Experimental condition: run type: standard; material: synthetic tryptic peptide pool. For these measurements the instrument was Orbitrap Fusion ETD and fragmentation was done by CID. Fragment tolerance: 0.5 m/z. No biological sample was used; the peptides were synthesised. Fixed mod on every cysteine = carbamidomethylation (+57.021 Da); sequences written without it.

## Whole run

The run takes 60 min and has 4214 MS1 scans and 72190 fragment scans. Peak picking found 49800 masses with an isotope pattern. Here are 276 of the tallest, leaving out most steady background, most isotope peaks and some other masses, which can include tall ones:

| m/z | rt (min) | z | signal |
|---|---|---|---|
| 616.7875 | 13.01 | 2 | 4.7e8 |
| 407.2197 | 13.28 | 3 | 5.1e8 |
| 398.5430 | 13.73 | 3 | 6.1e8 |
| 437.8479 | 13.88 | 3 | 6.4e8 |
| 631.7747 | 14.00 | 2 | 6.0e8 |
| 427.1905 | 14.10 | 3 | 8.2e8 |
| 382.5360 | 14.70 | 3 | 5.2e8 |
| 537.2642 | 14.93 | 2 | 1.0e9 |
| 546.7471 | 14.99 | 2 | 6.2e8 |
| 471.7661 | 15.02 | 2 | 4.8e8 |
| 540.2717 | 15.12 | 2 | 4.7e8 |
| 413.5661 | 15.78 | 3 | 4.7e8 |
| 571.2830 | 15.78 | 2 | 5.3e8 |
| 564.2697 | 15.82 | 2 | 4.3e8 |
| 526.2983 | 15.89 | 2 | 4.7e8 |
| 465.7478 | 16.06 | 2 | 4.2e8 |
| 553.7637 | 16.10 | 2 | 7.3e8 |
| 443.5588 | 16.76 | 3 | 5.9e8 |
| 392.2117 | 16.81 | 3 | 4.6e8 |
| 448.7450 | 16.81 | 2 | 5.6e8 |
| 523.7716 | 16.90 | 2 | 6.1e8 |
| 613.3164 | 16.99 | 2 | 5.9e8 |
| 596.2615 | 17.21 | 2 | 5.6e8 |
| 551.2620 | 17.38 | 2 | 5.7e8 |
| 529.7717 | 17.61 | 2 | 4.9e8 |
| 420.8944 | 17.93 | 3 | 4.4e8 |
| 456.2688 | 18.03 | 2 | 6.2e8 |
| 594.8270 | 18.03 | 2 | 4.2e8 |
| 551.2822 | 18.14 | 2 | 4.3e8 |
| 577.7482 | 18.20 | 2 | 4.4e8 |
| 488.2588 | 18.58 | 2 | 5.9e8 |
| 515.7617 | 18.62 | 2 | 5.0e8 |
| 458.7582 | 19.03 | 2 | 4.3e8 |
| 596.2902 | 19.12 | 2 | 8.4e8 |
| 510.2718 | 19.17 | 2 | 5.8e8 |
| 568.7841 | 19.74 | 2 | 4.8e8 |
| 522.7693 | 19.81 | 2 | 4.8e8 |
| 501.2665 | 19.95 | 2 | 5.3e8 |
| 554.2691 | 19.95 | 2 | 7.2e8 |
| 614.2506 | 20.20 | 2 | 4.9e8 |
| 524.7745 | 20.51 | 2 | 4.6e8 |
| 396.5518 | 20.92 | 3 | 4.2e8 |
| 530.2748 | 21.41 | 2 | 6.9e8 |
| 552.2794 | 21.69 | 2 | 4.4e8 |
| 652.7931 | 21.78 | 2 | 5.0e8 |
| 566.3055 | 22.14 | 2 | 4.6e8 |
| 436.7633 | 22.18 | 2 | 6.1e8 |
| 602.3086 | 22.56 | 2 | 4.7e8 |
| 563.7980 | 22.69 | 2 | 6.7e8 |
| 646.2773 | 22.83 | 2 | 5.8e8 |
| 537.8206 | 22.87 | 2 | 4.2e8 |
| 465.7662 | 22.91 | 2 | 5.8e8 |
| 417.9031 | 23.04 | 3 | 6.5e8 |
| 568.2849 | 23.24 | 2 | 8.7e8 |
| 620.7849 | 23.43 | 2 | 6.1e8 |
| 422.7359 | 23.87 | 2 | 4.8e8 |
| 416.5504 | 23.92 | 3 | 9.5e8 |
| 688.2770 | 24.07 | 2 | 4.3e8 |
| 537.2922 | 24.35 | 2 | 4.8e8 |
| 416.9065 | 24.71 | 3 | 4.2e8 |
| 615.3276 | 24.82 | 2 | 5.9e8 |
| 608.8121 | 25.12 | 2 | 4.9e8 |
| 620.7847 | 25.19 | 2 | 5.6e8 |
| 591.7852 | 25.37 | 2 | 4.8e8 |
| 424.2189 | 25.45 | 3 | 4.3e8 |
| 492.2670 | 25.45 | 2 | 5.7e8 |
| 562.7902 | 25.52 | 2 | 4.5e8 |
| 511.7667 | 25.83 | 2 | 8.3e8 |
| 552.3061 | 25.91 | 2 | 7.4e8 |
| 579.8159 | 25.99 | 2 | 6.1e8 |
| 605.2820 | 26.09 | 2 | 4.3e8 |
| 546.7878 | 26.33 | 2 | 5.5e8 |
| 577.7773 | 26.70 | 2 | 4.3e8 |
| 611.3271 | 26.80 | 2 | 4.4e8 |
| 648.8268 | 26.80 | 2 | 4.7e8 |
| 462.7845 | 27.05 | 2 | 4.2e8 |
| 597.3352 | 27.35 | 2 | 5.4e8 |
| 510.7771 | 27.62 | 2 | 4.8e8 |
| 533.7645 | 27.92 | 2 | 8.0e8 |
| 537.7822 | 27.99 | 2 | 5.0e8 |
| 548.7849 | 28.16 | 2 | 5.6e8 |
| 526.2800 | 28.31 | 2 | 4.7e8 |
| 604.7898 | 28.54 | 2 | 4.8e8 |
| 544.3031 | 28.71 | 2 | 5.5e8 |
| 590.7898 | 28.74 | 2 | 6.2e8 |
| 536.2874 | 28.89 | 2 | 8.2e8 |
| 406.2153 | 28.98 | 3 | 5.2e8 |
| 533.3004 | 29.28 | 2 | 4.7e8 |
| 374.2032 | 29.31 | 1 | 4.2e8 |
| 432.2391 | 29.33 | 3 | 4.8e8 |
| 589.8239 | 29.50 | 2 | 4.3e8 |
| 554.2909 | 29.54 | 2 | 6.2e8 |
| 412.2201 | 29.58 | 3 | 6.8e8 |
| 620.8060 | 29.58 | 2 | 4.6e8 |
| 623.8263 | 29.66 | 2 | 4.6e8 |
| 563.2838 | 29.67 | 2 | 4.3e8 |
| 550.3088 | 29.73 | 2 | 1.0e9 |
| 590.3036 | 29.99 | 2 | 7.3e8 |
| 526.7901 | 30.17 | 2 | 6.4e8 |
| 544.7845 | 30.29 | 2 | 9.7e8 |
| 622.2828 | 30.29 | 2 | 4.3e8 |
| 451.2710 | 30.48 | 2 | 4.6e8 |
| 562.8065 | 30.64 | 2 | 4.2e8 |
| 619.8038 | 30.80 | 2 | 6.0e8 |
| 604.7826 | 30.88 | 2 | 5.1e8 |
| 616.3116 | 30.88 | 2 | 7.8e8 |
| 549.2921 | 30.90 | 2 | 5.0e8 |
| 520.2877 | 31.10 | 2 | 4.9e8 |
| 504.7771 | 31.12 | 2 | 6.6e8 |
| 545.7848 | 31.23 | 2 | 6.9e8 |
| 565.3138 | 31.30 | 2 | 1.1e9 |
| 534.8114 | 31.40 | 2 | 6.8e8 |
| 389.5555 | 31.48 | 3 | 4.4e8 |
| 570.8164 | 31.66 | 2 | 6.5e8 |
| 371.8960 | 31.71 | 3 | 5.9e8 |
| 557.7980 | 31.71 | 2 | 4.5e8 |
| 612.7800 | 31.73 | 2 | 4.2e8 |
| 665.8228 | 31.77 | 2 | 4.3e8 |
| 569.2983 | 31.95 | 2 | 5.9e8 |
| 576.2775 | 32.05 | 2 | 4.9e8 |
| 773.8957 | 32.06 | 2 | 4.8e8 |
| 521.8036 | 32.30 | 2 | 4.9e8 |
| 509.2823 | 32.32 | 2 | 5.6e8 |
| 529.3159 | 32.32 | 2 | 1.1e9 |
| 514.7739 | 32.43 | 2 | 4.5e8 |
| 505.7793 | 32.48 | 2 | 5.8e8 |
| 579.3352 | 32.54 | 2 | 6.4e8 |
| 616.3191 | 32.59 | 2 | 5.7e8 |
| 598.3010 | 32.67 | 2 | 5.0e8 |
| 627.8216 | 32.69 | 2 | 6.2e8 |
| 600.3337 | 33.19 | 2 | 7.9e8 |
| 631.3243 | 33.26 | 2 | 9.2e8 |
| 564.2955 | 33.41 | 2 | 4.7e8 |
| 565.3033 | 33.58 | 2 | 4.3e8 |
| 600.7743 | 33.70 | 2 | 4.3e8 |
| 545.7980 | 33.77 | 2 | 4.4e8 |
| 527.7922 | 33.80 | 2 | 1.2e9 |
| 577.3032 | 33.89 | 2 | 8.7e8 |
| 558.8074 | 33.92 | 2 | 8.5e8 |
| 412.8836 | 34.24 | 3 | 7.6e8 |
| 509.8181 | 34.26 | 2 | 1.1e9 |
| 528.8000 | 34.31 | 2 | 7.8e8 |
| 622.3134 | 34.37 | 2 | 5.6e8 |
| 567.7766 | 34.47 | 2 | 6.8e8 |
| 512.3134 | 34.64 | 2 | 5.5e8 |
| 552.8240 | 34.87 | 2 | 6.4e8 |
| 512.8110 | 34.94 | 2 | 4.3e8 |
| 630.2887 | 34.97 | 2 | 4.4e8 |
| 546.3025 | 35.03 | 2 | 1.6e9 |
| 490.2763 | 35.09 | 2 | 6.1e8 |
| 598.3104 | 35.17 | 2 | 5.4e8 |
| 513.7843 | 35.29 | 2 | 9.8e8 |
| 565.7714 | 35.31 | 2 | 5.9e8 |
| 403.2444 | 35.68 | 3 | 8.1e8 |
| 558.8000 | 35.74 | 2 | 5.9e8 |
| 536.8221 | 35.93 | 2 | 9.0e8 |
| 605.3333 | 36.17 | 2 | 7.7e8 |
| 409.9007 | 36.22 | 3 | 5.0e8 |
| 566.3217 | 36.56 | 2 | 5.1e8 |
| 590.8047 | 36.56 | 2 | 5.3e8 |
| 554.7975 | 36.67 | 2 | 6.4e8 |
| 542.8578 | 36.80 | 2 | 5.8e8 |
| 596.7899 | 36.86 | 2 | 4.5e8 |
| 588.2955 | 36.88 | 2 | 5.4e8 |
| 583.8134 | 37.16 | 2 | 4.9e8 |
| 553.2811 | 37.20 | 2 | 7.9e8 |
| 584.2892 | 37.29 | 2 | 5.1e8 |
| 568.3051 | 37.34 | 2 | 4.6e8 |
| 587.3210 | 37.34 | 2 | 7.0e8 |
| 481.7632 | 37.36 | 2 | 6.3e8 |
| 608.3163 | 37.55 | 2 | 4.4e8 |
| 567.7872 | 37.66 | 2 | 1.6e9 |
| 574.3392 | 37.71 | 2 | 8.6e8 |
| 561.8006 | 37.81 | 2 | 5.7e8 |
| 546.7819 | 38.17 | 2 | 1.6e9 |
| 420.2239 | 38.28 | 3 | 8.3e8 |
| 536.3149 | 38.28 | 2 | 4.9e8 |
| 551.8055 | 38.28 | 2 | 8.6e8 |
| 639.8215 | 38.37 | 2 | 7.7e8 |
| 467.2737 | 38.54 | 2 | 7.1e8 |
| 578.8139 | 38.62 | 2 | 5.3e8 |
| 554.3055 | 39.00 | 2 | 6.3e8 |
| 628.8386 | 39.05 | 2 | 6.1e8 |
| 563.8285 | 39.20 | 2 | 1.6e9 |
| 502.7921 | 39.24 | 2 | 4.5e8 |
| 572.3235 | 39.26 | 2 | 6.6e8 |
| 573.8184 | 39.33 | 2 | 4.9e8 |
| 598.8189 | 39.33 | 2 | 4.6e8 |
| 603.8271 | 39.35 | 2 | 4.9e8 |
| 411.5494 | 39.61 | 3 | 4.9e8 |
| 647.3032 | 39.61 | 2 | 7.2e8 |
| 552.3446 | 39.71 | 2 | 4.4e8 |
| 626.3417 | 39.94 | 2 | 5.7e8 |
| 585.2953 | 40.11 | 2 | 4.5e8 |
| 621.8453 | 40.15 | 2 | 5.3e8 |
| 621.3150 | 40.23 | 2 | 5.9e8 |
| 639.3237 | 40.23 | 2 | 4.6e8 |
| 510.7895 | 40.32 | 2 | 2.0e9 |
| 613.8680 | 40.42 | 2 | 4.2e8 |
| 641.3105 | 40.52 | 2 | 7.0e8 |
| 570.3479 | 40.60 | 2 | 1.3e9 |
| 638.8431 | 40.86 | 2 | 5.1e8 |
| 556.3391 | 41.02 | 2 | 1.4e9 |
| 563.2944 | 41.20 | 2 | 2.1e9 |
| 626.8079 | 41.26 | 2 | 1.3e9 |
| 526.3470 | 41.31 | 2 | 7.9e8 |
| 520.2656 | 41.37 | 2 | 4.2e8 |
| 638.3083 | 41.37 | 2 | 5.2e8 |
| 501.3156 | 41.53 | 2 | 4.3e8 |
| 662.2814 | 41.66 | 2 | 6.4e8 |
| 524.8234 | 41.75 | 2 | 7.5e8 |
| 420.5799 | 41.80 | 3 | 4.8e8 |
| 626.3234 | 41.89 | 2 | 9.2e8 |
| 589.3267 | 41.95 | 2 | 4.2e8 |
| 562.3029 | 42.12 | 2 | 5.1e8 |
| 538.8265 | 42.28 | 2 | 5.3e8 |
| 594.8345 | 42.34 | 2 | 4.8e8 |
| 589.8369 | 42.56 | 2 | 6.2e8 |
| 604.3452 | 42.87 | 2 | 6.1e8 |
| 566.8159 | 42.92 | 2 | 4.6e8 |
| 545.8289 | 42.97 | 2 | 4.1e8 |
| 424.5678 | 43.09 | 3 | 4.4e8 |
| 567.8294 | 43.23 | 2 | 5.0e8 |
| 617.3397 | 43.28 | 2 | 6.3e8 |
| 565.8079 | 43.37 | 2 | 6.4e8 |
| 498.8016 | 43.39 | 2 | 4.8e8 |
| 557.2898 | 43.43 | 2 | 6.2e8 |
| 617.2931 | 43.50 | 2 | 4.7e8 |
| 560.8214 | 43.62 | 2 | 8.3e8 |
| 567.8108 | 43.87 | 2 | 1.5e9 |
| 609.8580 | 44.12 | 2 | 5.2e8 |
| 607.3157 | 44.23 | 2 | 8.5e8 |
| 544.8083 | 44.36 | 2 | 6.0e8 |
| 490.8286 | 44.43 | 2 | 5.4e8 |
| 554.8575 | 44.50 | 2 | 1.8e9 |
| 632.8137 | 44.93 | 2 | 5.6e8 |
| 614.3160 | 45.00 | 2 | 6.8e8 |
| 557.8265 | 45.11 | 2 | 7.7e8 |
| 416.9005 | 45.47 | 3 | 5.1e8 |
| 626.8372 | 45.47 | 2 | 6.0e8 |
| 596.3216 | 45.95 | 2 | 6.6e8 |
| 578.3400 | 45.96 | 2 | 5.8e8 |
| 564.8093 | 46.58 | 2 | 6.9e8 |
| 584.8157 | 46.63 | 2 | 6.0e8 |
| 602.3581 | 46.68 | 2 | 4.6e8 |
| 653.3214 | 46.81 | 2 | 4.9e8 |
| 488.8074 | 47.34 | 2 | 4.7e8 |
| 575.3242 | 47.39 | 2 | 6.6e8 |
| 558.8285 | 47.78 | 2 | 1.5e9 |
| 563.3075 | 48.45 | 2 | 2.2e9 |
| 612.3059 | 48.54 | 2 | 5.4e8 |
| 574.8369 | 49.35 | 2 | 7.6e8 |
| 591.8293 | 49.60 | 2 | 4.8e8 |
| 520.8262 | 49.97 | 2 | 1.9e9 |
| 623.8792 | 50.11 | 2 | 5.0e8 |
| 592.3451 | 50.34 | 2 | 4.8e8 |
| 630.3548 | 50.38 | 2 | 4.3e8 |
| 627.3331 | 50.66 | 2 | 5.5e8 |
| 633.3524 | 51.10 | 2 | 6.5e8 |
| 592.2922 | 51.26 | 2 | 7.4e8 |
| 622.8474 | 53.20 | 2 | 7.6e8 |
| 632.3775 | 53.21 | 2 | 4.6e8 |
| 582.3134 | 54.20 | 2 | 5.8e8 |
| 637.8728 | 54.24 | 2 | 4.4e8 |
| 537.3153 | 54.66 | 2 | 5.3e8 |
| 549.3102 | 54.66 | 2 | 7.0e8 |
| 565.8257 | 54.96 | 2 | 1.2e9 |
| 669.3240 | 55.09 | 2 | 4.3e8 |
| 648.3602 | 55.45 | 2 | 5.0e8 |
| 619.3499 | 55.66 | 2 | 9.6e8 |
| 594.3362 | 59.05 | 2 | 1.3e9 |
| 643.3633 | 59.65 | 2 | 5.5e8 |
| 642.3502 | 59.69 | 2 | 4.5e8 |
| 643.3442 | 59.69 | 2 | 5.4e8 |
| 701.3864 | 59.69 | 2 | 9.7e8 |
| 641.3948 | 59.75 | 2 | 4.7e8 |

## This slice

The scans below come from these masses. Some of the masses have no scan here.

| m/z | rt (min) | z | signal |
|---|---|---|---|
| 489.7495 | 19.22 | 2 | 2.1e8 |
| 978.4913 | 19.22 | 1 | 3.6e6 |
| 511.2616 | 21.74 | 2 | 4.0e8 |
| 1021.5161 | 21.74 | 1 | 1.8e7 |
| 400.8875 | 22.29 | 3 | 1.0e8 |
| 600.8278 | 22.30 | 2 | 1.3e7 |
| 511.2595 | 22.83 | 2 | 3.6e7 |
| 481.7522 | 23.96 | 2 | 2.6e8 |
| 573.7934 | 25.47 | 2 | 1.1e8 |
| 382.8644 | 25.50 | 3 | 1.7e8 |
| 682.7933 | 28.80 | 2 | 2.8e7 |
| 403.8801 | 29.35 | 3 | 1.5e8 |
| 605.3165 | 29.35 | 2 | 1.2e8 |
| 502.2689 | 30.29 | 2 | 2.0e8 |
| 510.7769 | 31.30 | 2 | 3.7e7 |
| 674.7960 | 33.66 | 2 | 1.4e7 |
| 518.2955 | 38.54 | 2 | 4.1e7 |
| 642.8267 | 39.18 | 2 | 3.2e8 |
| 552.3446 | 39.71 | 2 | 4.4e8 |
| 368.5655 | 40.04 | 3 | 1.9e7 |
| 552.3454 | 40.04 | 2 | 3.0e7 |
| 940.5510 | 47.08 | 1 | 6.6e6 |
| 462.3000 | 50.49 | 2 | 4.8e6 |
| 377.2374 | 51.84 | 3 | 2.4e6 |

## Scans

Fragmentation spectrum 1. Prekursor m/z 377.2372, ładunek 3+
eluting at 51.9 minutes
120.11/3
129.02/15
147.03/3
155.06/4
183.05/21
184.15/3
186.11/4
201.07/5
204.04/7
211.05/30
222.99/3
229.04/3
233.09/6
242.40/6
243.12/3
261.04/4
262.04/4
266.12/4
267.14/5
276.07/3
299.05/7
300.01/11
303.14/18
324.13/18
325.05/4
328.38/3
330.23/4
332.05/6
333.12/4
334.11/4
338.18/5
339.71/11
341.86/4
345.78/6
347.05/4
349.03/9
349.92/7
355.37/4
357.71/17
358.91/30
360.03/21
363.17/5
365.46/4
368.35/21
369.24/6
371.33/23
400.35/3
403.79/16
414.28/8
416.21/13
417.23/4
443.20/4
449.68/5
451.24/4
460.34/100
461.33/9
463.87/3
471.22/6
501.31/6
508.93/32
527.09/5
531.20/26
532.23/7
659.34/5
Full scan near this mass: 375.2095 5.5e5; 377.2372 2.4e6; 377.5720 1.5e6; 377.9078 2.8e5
Fragment assignments: 460.34 (y8++) | 211.05 (b2) | 531.20 (y5) | 371.33 (prec-H2O+++) | 183.05 (a2) | 324.13 (b3) | 303.14 (y3) | 357.71 (b6++) | 403.79 (y7++) | 129.02 (y1-H2O) | 416.21 (y4) | 300.01 (b5++) | 204.04 (y2) | 532.23 (y5 isotope) | 471.22 (b4) | 659.34 (y6) | 266.12 (y5++) | 417.23 (y4 isotope) | 147.03 (y1)
Match: [+26.0157]-LAIFKDLVGK
Confidence: 0.80

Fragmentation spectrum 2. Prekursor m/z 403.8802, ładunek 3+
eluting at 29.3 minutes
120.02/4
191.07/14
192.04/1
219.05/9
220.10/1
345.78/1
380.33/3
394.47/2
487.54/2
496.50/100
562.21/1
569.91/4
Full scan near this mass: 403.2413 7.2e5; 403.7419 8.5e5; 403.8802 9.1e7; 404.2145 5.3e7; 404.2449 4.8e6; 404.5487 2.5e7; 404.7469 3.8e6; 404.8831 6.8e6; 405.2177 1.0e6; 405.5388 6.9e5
Fragment assignments: 496.50 (y8++) | 191.07 (a2) | 219.05 (b2) | 120.02 (immonium F) | 569.91 (y9++) | 380.33 (y9+++) | 487.54 (y8-H2O++)
Match: AFWDKSNLTK
Confidence: 0.90

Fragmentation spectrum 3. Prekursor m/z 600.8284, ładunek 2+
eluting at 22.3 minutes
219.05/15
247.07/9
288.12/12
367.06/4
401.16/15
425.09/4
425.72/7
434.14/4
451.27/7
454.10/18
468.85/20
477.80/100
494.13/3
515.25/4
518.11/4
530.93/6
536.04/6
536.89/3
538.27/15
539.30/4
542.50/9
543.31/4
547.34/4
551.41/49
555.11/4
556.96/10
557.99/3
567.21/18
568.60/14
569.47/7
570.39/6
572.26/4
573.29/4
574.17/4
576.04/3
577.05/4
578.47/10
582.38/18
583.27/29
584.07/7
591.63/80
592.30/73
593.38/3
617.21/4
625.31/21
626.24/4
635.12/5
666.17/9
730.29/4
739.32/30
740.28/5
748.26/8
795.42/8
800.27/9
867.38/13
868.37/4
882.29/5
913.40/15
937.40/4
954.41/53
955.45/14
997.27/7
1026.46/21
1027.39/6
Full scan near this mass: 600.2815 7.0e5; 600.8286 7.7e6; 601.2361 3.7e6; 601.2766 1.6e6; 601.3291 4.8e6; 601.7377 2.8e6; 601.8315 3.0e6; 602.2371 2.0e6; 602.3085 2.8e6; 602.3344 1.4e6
Fragment assignments: 477.80 (y8++) | 591.63 (prec-H2O++) | 954.41 (y8) | 551.41 (y9++) | 739.32 (y6) | 625.31 (y5) | 1026.46 (b9) | 468.85 (y8-H2O++) | 219.05 (a2) | 401.16 (y3) | 913.40 (b8) | 538.27 (y4) | 955.45 (y8 isotope) | 867.38 (y7) | 288.12 (y2) | 800.27 (b7) | 247.07 (b2) | 1027.39 (b9 isotope) | 740.28 (y6 isotope) | 626.24 (y5 isotope) | 937.40 (y8-NH3) | 868.37 (y7 isotope) | 539.30 (y4 isotope)
Match: VFSQNSHLIR
Confidence: 0.99

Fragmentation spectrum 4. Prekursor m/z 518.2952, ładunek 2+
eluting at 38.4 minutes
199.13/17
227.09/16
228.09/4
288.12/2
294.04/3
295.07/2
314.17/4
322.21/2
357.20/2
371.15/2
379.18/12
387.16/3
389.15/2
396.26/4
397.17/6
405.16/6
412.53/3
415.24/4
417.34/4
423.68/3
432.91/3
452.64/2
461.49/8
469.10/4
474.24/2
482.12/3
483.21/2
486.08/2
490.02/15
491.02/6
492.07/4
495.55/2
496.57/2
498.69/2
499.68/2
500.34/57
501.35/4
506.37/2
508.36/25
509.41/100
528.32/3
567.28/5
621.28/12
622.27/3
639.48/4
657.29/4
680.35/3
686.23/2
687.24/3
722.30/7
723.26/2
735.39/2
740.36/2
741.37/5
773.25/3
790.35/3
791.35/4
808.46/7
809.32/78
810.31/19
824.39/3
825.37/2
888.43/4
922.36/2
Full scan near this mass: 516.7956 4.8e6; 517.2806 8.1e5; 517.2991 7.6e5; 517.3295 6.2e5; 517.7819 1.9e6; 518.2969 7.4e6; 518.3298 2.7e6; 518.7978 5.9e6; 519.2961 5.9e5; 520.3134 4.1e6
Fragment assignments: 509.41 (prec-H2O++) | 809.32 (y7) | 508.36 (y4) | 810.31 (y7 isotope) | 199.13 (a2) | 227.09 (b2) | 621.28 (y5) | 379.18 (y3) | 722.30 (y6) | 397.17 (b4-H2O) | 405.16 (y7++) | 791.35 (y7-H2O) | 657.29 (b6) | 314.17 (b3) | 415.24 (b4) | 528.32 (b5) | 622.27 (y5 isotope) | 387.16 (a4) | 723.26 (y6 isotope) | 922.36 (y8) | 322.21 (y2)
Match: LLSTLEGFR
Confidence: 0.99

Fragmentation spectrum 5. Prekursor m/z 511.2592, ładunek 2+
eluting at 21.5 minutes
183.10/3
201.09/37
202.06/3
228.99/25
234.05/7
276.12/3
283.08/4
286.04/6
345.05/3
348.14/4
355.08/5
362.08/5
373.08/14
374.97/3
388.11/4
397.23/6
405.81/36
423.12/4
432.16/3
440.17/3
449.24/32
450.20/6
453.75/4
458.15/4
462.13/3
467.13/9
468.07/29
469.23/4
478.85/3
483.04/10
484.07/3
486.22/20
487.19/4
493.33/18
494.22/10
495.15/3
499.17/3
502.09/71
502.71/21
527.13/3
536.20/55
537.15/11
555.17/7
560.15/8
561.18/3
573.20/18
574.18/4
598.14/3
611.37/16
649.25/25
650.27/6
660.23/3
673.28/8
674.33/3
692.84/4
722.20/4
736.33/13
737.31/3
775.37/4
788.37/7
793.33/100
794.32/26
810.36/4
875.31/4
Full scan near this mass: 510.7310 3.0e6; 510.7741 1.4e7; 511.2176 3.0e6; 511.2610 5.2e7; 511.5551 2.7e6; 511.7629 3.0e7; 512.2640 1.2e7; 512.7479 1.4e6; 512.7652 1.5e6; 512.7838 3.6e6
Fragment assignments: 793.33 (y8) | 502.09 (prec-H2O++) | 536.20 (y5) | 201.09 (a2) | 449.24 (y4) | 794.32 (y8 isotope) | 649.25 (y6) | 228.99 (b2) | 486.22 (b5) | 573.20 (b6) | 373.08 (b4) | 736.33 (y7) | 537.15 (y5 isotope) | 788.37 (b8) | 555.17 (b6-H2O) | 234.05 (y2) | 450.20 (y4 isotope) | 286.04 (b3) | 650.27 (y6 isotope) | 355.08 (b4-H2O) | 362.08 (y3) | 775.37 (y8-H2O) | 875.31 (b9) | 487.19 (b5 isotope) | 574.18 (b6 isotope) | 432.16 (y4-NH3) | 737.31 (y7 isotope) | 660.23 (b7)
Match: DLGSLSSQSK
Confidence: 0.99

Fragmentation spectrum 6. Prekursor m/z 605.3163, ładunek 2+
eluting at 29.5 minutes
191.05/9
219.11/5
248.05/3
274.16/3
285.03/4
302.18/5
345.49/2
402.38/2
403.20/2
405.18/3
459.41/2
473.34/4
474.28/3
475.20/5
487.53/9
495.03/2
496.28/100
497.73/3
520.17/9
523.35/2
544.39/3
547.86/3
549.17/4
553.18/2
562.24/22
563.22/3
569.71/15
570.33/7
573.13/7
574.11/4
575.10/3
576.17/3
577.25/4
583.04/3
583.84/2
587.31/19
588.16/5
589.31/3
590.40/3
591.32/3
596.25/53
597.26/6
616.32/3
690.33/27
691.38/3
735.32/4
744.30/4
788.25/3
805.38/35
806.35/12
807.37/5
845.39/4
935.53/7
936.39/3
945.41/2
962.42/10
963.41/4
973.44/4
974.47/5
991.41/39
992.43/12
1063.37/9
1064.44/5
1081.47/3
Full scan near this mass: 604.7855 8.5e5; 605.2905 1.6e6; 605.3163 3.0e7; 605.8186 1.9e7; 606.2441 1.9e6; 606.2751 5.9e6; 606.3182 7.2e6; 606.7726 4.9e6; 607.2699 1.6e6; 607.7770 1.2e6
Same neutral mass as scan 2, in a different charge state and at about the same time. Shared peaks include that scan's b2, y8++ and y9++.
Fragment assignments: 496.28 (y8++) | 596.25 (prec-H2O++) | 991.41 (y8) | 805.38 (y7) | 690.33 (y6) | 562.24 (y5) | 569.71 (y9++) | 992.43 (y8 isotope) | 806.35 (y7 isotope) | 962.42 (b8) | 520.17 (b4) | 191.05 (a2) | 1063.37 (b9) | 219.11 (b2) | 475.20 (y4) | 974.47 (y8-NH3) | 1064.44 (b9 isotope) | 735.32 (b6) | 973.44 (y8-H2O) | 963.41 (b8 isotope) | 563.22 (y5 isotope) | 248.05 (y2) | 691.38 (y6 isotope) | 405.18 (b3) | 403.20 (y7++) | 945.41 (b8-NH3)
Match: AFWDKSNLTK
Confidence: 0.99

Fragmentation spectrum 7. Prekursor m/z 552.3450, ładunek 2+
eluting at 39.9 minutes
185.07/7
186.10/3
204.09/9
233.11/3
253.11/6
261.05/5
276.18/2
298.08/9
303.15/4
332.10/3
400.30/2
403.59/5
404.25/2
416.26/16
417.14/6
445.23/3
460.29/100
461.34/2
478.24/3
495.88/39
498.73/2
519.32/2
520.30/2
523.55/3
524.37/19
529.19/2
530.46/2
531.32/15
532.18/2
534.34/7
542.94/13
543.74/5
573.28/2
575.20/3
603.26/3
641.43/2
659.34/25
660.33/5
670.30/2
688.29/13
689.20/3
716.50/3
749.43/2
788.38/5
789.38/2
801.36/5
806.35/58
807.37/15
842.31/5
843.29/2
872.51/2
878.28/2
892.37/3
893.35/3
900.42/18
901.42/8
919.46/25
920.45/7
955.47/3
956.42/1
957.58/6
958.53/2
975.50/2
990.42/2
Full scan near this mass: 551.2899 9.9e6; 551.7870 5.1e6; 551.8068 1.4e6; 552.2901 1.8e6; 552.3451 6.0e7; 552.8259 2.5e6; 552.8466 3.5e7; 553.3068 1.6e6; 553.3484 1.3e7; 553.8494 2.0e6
Fragment assignments: 460.29 (y8++) | 806.35 (y7) | 495.88 (y9++) | 919.46 (y8) | 659.34 (y6) | 900.42 (b8) | 416.26 (y4) | 531.32 (y5) | 807.37 (y7 isotope) | 688.29 (b6) | 204.09 (y2) | 298.08 (b3) | 185.07 (b2) | 920.45 (y8 isotope) | 957.58 (b9) | 801.36 (b7) | 788.38 (y7-H2O) | 303.15 (y3) | 445.23 (b4) | 689.20 (b6 isotope) | 670.30 (b6-H2O) | 532.18 (y5 isotope) | 958.53 (b9 isotope) | 573.28 (b5)
Match: LAIFKDLVGK
Confidence: 0.99

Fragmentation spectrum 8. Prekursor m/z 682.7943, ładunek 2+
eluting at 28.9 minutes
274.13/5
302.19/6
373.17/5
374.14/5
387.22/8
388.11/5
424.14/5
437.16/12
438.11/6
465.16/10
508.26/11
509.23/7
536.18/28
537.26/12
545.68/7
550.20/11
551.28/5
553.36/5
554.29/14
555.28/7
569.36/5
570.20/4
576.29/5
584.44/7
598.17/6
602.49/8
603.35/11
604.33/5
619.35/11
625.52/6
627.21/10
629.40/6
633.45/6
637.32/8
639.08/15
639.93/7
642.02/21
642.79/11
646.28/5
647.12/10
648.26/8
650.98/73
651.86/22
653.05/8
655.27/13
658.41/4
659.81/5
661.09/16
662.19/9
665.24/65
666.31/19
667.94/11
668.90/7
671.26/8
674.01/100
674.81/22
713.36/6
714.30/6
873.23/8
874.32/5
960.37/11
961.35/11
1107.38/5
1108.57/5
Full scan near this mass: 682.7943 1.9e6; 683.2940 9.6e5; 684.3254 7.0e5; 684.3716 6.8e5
Fragment assignments: 674.01 (prec-H2O++) | 554.29 (y8++) | 437.16 (y6++) | 960.37 (y7) | 550.20 (y4) | 873.23 (y6) | 387.22 (y3) | 713.36 (y5) | 274.13 (y2) | 874.32 (y6 isotope) | 1107.38 (y8)
Match: CPM[+15.9949]SCYYIVR
Confidence: 0.99

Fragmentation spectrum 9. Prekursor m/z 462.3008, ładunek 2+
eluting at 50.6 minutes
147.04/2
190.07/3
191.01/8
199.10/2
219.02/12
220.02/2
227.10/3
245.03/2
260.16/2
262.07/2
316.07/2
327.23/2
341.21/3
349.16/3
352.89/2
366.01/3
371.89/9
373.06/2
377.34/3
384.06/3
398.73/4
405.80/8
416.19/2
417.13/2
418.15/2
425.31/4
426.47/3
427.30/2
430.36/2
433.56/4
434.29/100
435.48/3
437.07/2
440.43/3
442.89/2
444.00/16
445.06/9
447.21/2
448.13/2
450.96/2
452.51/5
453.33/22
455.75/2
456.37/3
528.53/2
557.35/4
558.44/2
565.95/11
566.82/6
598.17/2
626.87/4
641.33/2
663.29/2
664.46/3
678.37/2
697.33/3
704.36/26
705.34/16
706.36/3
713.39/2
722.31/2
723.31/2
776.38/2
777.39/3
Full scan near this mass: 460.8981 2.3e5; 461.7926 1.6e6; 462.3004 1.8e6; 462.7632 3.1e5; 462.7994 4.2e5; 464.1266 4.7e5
Fragment assignments: nothing assigned
Match: unidentified

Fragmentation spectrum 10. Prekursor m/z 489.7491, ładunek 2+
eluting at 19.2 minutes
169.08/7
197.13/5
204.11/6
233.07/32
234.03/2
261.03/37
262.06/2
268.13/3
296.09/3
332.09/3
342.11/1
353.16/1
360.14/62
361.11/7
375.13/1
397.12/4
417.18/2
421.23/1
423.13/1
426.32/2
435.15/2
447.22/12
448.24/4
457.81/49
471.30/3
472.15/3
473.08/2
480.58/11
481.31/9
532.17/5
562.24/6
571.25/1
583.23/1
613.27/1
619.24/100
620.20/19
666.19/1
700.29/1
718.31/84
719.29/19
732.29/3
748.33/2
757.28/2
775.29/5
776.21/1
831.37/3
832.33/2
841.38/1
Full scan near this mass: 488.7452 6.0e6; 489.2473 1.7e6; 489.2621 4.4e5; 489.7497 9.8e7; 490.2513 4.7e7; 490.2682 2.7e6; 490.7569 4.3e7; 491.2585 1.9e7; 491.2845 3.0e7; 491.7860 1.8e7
Fragment assignments: 619.24 (y7) | 718.31 (y8) | 360.14 (y4 or b3) | 261.03 (b2) | 233.07 (a2) | 620.20 (y7 isotope) | 719.29 (y8 isotope) | 447.22 (y5) | 480.58 (prec-H2O++) | 204.11 (y2) | 562.24 (y6) | 532.17 (b5) | 775.29 (b8) | 448.24 (y5 isotope) | 332.09 (a3) | 831.37 (y9) | 832.33 (b9) | 776.21 (b8 isotope)
Match: M[+15.9949]LVGDSGVGK
Confidence: 0.99

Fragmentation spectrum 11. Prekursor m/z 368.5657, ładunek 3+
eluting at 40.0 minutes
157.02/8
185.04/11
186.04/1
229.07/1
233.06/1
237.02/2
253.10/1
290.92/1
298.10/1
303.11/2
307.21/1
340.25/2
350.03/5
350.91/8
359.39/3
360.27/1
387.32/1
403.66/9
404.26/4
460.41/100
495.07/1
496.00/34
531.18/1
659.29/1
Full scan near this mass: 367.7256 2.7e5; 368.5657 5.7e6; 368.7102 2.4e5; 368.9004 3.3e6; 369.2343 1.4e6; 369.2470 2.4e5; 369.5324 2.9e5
The same neutral mass as scan 7, in a different charge state and at about the same time. The peaks in common include scan 7's b2, y3, y5, y6, y8++ and y9++.
Fragment assignments: 460.41 (y8++) | 496.00 (y9++) | 185.04 (b2) | 403.66 (y7++) | 157.02 (a2) | 303.11 (y3) | 531.18 (y5) | 659.29 (y6)
Match: LAIFKDLVGK
Confidence: 0.99

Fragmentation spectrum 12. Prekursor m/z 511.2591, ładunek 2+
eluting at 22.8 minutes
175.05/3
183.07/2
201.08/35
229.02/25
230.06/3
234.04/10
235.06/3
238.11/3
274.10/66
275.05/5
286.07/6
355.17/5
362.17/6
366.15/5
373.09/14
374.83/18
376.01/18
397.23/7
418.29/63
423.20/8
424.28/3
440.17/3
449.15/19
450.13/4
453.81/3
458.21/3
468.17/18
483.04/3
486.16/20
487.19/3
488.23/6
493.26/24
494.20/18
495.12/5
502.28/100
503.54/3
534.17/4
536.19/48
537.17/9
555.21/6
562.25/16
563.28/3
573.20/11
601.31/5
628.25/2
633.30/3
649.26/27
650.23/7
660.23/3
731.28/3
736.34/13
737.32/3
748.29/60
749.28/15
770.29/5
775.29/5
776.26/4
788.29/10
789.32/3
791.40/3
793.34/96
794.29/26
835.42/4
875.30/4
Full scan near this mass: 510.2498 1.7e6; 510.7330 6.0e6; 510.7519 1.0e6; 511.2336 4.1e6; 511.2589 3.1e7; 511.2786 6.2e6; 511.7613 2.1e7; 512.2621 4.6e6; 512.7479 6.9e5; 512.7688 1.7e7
The same precursor as scan 5. Shared peaks include that scan's b9, y2, y3, y4, y5, y6, y7 and y8.
Fragment assignments: 502.28 (prec-H2O++) | 793.34 (y8) | 536.19 (y5) | 201.08 (a2) | 649.26 (y6) | 794.29 (y8 isotope) | 229.02 (b2) | 486.16 (b5) | 449.15 (y4) | 468.17 (b5-H2O) | 373.09 (b4) | 736.34 (y7) | 573.20 (b6) | 788.29 (b8) | 234.04 (y2) | 537.17 (y5 isotope) | 650.23 (y6 isotope) | 286.07 (b3) | 362.17 (y3) | 555.21 (b6-H2O) | 355.17 (b4-H2O) | 775.29 (y8-H2O) | 770.29 (b8-H2O) | 450.13 (y4 isotope) | 875.30 (b9) | 789.32 (b8 isotope) | 487.19 (b5 isotope) | 458.21 (a5) | 737.32 (y7 isotope) | 660.23 (b7)
Match: DLGSLSSQSK
Confidence: 0.99

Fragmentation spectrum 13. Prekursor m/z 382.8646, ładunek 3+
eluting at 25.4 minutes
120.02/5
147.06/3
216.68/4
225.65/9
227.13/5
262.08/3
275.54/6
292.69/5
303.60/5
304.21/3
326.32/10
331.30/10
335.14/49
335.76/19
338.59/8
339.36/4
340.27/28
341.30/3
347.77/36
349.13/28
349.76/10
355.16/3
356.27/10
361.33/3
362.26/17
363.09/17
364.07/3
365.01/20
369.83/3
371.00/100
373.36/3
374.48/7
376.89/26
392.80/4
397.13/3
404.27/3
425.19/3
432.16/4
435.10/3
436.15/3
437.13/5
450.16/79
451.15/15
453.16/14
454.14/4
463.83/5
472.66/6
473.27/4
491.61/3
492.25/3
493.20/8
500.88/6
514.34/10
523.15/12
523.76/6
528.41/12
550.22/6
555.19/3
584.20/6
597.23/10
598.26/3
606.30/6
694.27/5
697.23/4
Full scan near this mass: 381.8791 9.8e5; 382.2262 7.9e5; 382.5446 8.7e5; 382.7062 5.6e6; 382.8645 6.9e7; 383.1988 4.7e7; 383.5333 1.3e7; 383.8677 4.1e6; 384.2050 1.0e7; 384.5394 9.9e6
Fragment assignments: 450.16 (y4) | 347.77 (y6++) | 349.13 (b6++ or y9+++) | 340.27 (b6-H2O++ or b3) | 376.89 (prec-H2O+++) | 363.09 (y3) | 451.15 (y4 isotope) | 453.16 (b4) | 523.15 (y9++) | 597.23 (y5) | 514.34 (y9-H2O++) | 225.65 (y4++) | 472.66 (y8++) | 550.22 (b5) | 120.02 (immonium F) | 694.27 (y6) | 432.16 (y4-H2O) | 697.23 (b6) | 454.14 (b4 isotope) | 262.08 (y2) | 404.27 (y7++) | 147.06 (y1) | 364.07 (y3 isotope) | 598.26 (y5 isotope)
Match: TTHLPFSTDK
Confidence: 0.99

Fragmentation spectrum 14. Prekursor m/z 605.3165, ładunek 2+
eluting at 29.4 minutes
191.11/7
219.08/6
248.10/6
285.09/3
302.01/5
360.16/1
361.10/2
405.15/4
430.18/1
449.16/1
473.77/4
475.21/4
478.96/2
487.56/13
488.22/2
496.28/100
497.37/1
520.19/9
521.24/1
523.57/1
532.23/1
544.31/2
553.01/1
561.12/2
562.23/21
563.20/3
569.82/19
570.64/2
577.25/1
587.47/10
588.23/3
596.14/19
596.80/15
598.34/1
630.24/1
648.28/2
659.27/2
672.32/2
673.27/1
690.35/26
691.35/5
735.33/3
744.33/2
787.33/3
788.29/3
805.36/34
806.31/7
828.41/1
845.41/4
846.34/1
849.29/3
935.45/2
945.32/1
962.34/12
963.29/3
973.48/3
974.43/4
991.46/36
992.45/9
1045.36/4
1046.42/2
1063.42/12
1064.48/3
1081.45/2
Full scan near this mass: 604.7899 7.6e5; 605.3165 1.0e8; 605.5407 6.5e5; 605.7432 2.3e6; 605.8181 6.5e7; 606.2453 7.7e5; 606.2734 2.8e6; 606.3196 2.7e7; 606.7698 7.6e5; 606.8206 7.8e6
The same neutral mass as scan 2, at another charge and at about the same time. Shared peaks include scan 2's b2, y8++ and y9++.
Fragment assignments: 496.28 (y8++) | 991.46 (y8) | 805.36 (y7) | 690.35 (y6) | 562.23 (y5) | 569.82 (y9++) | 596.14 (prec-H2O++) | 1063.42 (b9) | 962.34 (b8) | 520.19 (b4) | 992.45 (y8 isotope) | 191.11 (a2) | 806.31 (y7 isotope) | 248.10 (y2) | 219.08 (b2) | 691.35 (y6 isotope) | 475.21 (y4) | 974.43 (y8-NH3) | 405.15 (b3) | 1045.36 (b9-H2O) | 563.20 (y5 isotope) | 973.48 (y8-H2O) | 963.29 (b8 isotope) | 787.33 (y7-H2O) | 1064.48 (b9 isotope) | 735.33 (b6) | 849.29 (b7) | 648.28 (b5) | 521.24 (b4 isotope)
Match: AFWDKSNLTK
Confidence: 0.99

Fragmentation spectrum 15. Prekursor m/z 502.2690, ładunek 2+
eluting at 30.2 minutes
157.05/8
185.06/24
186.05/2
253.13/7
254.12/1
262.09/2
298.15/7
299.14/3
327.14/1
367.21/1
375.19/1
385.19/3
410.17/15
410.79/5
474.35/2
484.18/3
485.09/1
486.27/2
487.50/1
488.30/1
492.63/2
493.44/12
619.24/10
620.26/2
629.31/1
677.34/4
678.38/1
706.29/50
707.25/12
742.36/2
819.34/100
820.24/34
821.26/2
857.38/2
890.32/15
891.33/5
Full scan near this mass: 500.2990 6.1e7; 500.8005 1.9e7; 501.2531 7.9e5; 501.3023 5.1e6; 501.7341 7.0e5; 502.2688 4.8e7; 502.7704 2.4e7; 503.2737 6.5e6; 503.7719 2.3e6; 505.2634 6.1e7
Fragment assignments: 819.34 (y7) | 706.29 (y6) | 820.24 (y7 isotope) | 185.06 (b2) | 890.32 (y8) | 410.17 (y7++) | 707.25 (y6 isotope) | 493.44 (prec-H2O++) | 619.24 (y5) | 157.05 (a2) | 298.15 (b3) | 253.13 (y4++) | 891.33 (y8 isotope) | 385.19 (b4) | 620.26 (y5 isotope) | 857.38 (b8) | 262.09 (y2) | 742.36 (b7) | 367.21 (b4-H2O) | 375.19 (y3) | 629.31 (b6)
Match: IAISDELDK
Confidence: 0.99

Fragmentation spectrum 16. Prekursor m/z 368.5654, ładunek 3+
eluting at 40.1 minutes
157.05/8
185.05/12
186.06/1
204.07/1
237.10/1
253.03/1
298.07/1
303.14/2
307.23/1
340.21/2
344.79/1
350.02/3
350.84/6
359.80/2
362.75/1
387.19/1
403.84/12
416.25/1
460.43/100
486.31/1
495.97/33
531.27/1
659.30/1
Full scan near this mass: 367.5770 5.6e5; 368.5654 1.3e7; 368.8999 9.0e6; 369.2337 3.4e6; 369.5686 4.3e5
The same precursor as scan 11 and at about the same time. Shared peaks include that scan's b2, y3, y5, y6, y7++, y8++ and y9++.
Fragment assignments: 460.43 (y8++) | 495.97 (y9++) | 403.84 (y7++) | 185.05 (b2) | 157.05 (a2) | 303.14 (y3) | 531.27 (y5) | 659.30 (y6)
Match: LAIFKDLVGK
Confidence: 0.99

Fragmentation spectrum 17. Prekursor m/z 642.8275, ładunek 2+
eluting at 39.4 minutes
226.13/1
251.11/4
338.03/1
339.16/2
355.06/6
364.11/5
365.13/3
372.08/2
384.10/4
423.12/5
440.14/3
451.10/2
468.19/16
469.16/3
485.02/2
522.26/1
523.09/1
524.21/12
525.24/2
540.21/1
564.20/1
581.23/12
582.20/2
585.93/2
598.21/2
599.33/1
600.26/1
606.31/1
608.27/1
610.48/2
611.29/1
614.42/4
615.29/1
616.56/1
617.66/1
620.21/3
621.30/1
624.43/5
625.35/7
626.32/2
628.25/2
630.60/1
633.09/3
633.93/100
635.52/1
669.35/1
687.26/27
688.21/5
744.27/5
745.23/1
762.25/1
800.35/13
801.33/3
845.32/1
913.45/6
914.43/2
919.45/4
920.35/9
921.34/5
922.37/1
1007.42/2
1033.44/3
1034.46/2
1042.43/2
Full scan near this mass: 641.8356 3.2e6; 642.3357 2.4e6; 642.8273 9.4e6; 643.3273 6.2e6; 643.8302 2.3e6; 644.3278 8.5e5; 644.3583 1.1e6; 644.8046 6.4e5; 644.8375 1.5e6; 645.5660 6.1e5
Fragment assignments: 633.93 (prec-H2O++) | 687.26 (y5) | 468.19 (b4-NH3) | 800.35 (y6) | 524.21 (y4) | 581.23 (b5-NH3) | 913.45 (y7) | 355.06 (b3-NH3) | 744.27 (b6-NH3) | 688.21 (y5 isotope) | 423.12 (y3) | 801.33 (y6 isotope) | 469.16 (b4-NH3 isotope) | 598.21 (b5) | 525.24 (y4 isotope) | 1042.43 (y8) | 582.20 (b5-NH3 isotope) | 914.43 (y7 isotope) | 745.23 (b6-NH3 isotope) | 599.33 (b5 isotope)
Match: QNELLYTFEK
Confidence: 0.99

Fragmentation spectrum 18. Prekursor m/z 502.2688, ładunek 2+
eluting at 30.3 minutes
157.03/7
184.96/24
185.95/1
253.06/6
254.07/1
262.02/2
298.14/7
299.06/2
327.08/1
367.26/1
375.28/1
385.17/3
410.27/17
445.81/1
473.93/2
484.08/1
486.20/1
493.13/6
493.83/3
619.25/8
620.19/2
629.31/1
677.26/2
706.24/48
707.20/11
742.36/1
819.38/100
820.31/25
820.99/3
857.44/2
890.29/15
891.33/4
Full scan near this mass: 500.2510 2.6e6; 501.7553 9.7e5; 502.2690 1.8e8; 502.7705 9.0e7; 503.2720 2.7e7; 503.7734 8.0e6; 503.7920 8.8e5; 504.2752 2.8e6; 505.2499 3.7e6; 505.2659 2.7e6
Same precursor as scan 15 and at about the same time. Recurring here: that scan's b7, b8, y4++, y5, y6, y7, y7++ and y8.
Fragment assignments: 819.38 (y7) | 706.24 (y6) | 820.31 (y7 isotope) | 184.96 (b2) | 410.27 (y7++) | 890.29 (y8) | 707.20 (y6 isotope) | 619.25 (y5) | 298.14 (b3) | 157.03 (a2) | 493.13 (prec-H2O++) | 253.06 (y4++) | 891.33 (y8 isotope) | 385.17 (b4) | 857.44 (b8) | 620.19 (y5 isotope) | 486.20 (y4-H2O) | 742.36 (b7)
Match: IAISDELDK
Confidence: 0.99

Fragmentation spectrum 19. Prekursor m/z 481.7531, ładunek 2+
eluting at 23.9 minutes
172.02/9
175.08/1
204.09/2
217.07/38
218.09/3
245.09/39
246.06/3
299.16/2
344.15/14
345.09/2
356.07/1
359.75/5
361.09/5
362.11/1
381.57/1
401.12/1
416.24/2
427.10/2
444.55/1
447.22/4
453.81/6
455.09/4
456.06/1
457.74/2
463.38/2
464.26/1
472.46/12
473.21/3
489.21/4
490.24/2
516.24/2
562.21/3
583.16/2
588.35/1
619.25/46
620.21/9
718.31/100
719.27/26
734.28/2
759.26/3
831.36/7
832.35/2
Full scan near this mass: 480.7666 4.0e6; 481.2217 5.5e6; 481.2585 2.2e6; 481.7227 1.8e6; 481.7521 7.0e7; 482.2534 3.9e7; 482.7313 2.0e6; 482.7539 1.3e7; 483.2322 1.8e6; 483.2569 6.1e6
Relative to scan 10, this peptide measures about 15.99 Da lighter. Shared peaks include scan 10's y2, y5, y6, y7, y8 and y9. Moved by the same mass: scan 10's b2 to 245.09, b5 to 516.24, b8 to 759.26.
Fragment assignments: 718.31 (y8) | 619.25 (y7) | 245.09 (b2) | 217.07 (a2) | 719.27 (y8 isotope) | 344.15 (b3) | 472.46 (prec-H2O++) | 620.21 (y7 isotope) | 831.36 (y9) | 359.75 (y8++) | 447.22 (y5) | 562.21 (y6) | 759.26 (b8) | 416.24 (y9++) | 832.35 (y9 isotope) | 204.09 (y2) | 516.24 (b5)
Match: MLVGDSGVGK
Confidence: 0.99

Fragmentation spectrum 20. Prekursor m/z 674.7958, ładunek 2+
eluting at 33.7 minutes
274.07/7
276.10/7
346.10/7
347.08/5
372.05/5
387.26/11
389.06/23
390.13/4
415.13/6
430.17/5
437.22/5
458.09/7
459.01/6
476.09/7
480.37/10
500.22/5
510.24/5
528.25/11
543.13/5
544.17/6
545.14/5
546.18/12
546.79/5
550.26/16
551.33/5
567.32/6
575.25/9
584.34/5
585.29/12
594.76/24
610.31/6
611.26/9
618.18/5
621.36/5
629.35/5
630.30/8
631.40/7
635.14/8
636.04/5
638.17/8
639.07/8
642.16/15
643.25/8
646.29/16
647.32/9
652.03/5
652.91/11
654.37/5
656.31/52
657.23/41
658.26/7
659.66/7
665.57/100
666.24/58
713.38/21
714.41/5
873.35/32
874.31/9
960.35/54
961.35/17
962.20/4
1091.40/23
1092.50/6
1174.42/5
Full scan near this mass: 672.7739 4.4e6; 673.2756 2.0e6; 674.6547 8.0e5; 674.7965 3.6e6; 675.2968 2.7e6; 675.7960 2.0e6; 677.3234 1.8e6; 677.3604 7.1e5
Compared with scan 8, this peptide measures about 16.00 Da lighter. The peaks in common include that scan's y2, y3, y4, y5, y6, y6++ and y7. Moved by the same mass, divided by the ion's charge: that scan's y8 to 1091.40, y8++ to 546.18.
Fragment assignments: 665.57 (prec-H2O++) | 960.35 (y7) | 873.35 (y6) | 594.76 (y9++) | 389.06 (b3) | 1091.40 (y8) | 713.38 (y5) | 961.35 (y7 isotope) | 550.26 (y4) | 546.18 (y8++) | 387.26 (y3) | 874.31 (y6 isotope) | 274.07 (y2) | 476.09 (b4) | 458.09 (b4-H2O) | 1092.50 (y8 isotope) | 618.18 (b5-H2O) | 551.33 (y4 isotope) | 372.05 (b3-NH3) | 1174.42 (b9) | 714.41 (y5 isotope) | 437.22 (y6++) | 390.13 (b3 isotope)
Match: CPMSCYYIVR
Confidence: 0.99

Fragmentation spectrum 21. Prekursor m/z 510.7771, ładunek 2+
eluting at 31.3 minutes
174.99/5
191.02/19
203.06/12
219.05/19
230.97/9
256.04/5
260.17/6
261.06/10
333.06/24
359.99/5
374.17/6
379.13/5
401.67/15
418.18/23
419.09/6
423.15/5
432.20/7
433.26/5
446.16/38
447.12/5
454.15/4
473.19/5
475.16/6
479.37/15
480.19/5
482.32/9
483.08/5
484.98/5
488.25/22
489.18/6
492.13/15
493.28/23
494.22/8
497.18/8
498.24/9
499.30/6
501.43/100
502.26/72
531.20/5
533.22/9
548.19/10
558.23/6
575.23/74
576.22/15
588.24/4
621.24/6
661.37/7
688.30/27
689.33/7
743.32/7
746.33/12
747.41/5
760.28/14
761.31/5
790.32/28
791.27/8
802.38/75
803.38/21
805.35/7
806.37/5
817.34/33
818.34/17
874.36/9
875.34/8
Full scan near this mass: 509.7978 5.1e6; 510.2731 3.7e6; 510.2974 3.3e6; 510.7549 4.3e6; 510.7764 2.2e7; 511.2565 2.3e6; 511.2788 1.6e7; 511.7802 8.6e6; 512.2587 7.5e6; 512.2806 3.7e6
Fragment assignments: nothing assigned
Match: unknown

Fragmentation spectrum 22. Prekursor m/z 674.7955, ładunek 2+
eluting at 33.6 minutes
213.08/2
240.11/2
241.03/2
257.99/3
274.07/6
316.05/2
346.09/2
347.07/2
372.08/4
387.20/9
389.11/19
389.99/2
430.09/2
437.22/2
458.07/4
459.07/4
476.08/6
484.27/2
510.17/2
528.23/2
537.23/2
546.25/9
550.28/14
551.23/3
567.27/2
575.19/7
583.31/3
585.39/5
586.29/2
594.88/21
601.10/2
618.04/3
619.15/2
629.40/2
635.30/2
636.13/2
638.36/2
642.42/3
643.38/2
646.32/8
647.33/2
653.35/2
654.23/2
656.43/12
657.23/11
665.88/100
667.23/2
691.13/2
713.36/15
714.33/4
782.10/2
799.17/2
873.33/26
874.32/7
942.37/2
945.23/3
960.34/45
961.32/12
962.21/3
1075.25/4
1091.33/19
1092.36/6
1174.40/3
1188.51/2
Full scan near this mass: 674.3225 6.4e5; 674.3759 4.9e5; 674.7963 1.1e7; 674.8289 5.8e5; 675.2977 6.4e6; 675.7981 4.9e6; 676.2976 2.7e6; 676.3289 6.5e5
The same precursor as scan 20 and at about the same time. Shared peaks include that scan's y3, y4, y5, y6, y7, y8, y8++ and y9++.
Fragment assignments: 665.88 (prec-H2O++) | 960.34 (y7) | 873.33 (y6) | 594.88 (y9++) | 1091.33 (y8) | 389.11 (b3) | 713.36 (y5) | 550.28 (y4) | 961.32 (y7 isotope) | 546.25 (y8++) | 387.20 (y3) | 874.32 (y6 isotope) | 476.08 (b4) | 1092.36 (y8 isotope) | 274.07 (y2) | 458.07 (b4-H2O) | 1075.25 (b8) | 714.33 (y5 isotope) | 962.21 (b7) | 1174.40 (b9) | 945.23 (b7-NH3) | 257.99 (b2) | 551.23 (y4 isotope) | 618.04 (b5-H2O) | 389.99 (b3 isotope) | 782.10 (b6-NH3) | 636.13 (b5) | 942.37 (y7-H2O) | 799.17 (b6)
Match: CPMSCYYIVR
Confidence: 0.99

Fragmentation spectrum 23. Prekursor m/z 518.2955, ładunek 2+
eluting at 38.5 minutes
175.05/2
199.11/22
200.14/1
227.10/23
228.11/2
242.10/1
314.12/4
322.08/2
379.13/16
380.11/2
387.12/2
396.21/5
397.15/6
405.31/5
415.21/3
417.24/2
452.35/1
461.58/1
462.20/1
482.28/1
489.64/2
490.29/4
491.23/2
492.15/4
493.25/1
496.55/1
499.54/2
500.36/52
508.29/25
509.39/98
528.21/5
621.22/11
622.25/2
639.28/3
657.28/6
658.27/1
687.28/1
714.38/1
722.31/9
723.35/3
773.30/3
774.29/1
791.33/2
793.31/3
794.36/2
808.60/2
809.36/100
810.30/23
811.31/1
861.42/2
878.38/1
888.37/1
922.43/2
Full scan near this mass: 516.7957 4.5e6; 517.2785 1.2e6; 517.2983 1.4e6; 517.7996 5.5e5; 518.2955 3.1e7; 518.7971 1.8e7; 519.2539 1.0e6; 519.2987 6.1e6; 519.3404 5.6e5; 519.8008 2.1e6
Same precursor as scan 4 and at about the same time. Recurring here: scan 4's y2, y3, y4, y5, y6, y7, y7++ and y8.
Fragment assignments: 809.36 (y7) | 509.39 (prec-H2O++) | 508.29 (y4) | 227.10 (b2) | 810.30 (y7 isotope) | 199.11 (a2) | 379.13 (y3) | 621.22 (y5) | 722.31 (y6) | 657.28 (b6) | 397.15 (b4-H2O) | 396.21 (y7-H2O++) | 405.31 (y7++) | 528.21 (b5) | 490.29 (y4-H2O) | 314.12 (b3) | 415.21 (b4) | 639.28 (b6-H2O) | 723.35 (y6 isotope) | 791.33 (y7-H2O) | 922.43 (y8) | 622.25 (y5 isotope) | 322.08 (y2) | 380.11 (y3 isotope) | 861.42 (b8) | 175.05 (y1) | 714.38 (b7) | 658.27 (b6 isotope)
Match: LLSTLEGFR
Confidence: 0.99

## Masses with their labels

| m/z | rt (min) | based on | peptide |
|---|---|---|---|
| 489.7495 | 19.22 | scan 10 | M[+15.9949]LVGDSGVGK |
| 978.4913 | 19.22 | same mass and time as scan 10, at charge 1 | M[+15.9949]LVGDSGVGK |
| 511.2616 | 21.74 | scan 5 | DLGSLSSQSK |
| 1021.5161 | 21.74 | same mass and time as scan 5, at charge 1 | DLGSLSSQSK |
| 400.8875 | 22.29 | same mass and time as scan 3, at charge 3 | VFSQNSHLIR |
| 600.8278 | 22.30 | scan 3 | VFSQNSHLIR |
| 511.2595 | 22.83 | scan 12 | DLGSLSSQSK |
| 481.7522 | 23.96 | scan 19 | MLVGDSGVGK |
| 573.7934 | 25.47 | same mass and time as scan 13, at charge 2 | TTHLPFSTDK |
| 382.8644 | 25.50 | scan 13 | TTHLPFSTDK |
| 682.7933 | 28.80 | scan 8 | CPM[+15.9949]SCYYIVR |
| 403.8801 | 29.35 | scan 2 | AFWDKSNLTK |
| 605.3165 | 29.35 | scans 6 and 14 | AFWDKSNLTK |
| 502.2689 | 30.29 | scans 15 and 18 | IAISDELDK |
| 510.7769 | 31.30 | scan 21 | unassigned |
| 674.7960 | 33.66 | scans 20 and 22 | CPMSCYYIVR |
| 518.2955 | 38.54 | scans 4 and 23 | LLSTLEGFR |
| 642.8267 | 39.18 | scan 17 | QNELLYTFEK |
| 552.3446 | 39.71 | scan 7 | LAIFKDLVGK |
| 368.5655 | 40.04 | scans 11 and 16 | LAIFKDLVGK |
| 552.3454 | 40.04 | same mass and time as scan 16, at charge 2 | LAIFKDLVGK |
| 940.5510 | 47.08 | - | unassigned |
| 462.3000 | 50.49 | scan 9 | unassigned |
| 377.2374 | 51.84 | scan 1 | [+26.0157]-LAIFKDLVGK (uncertain) |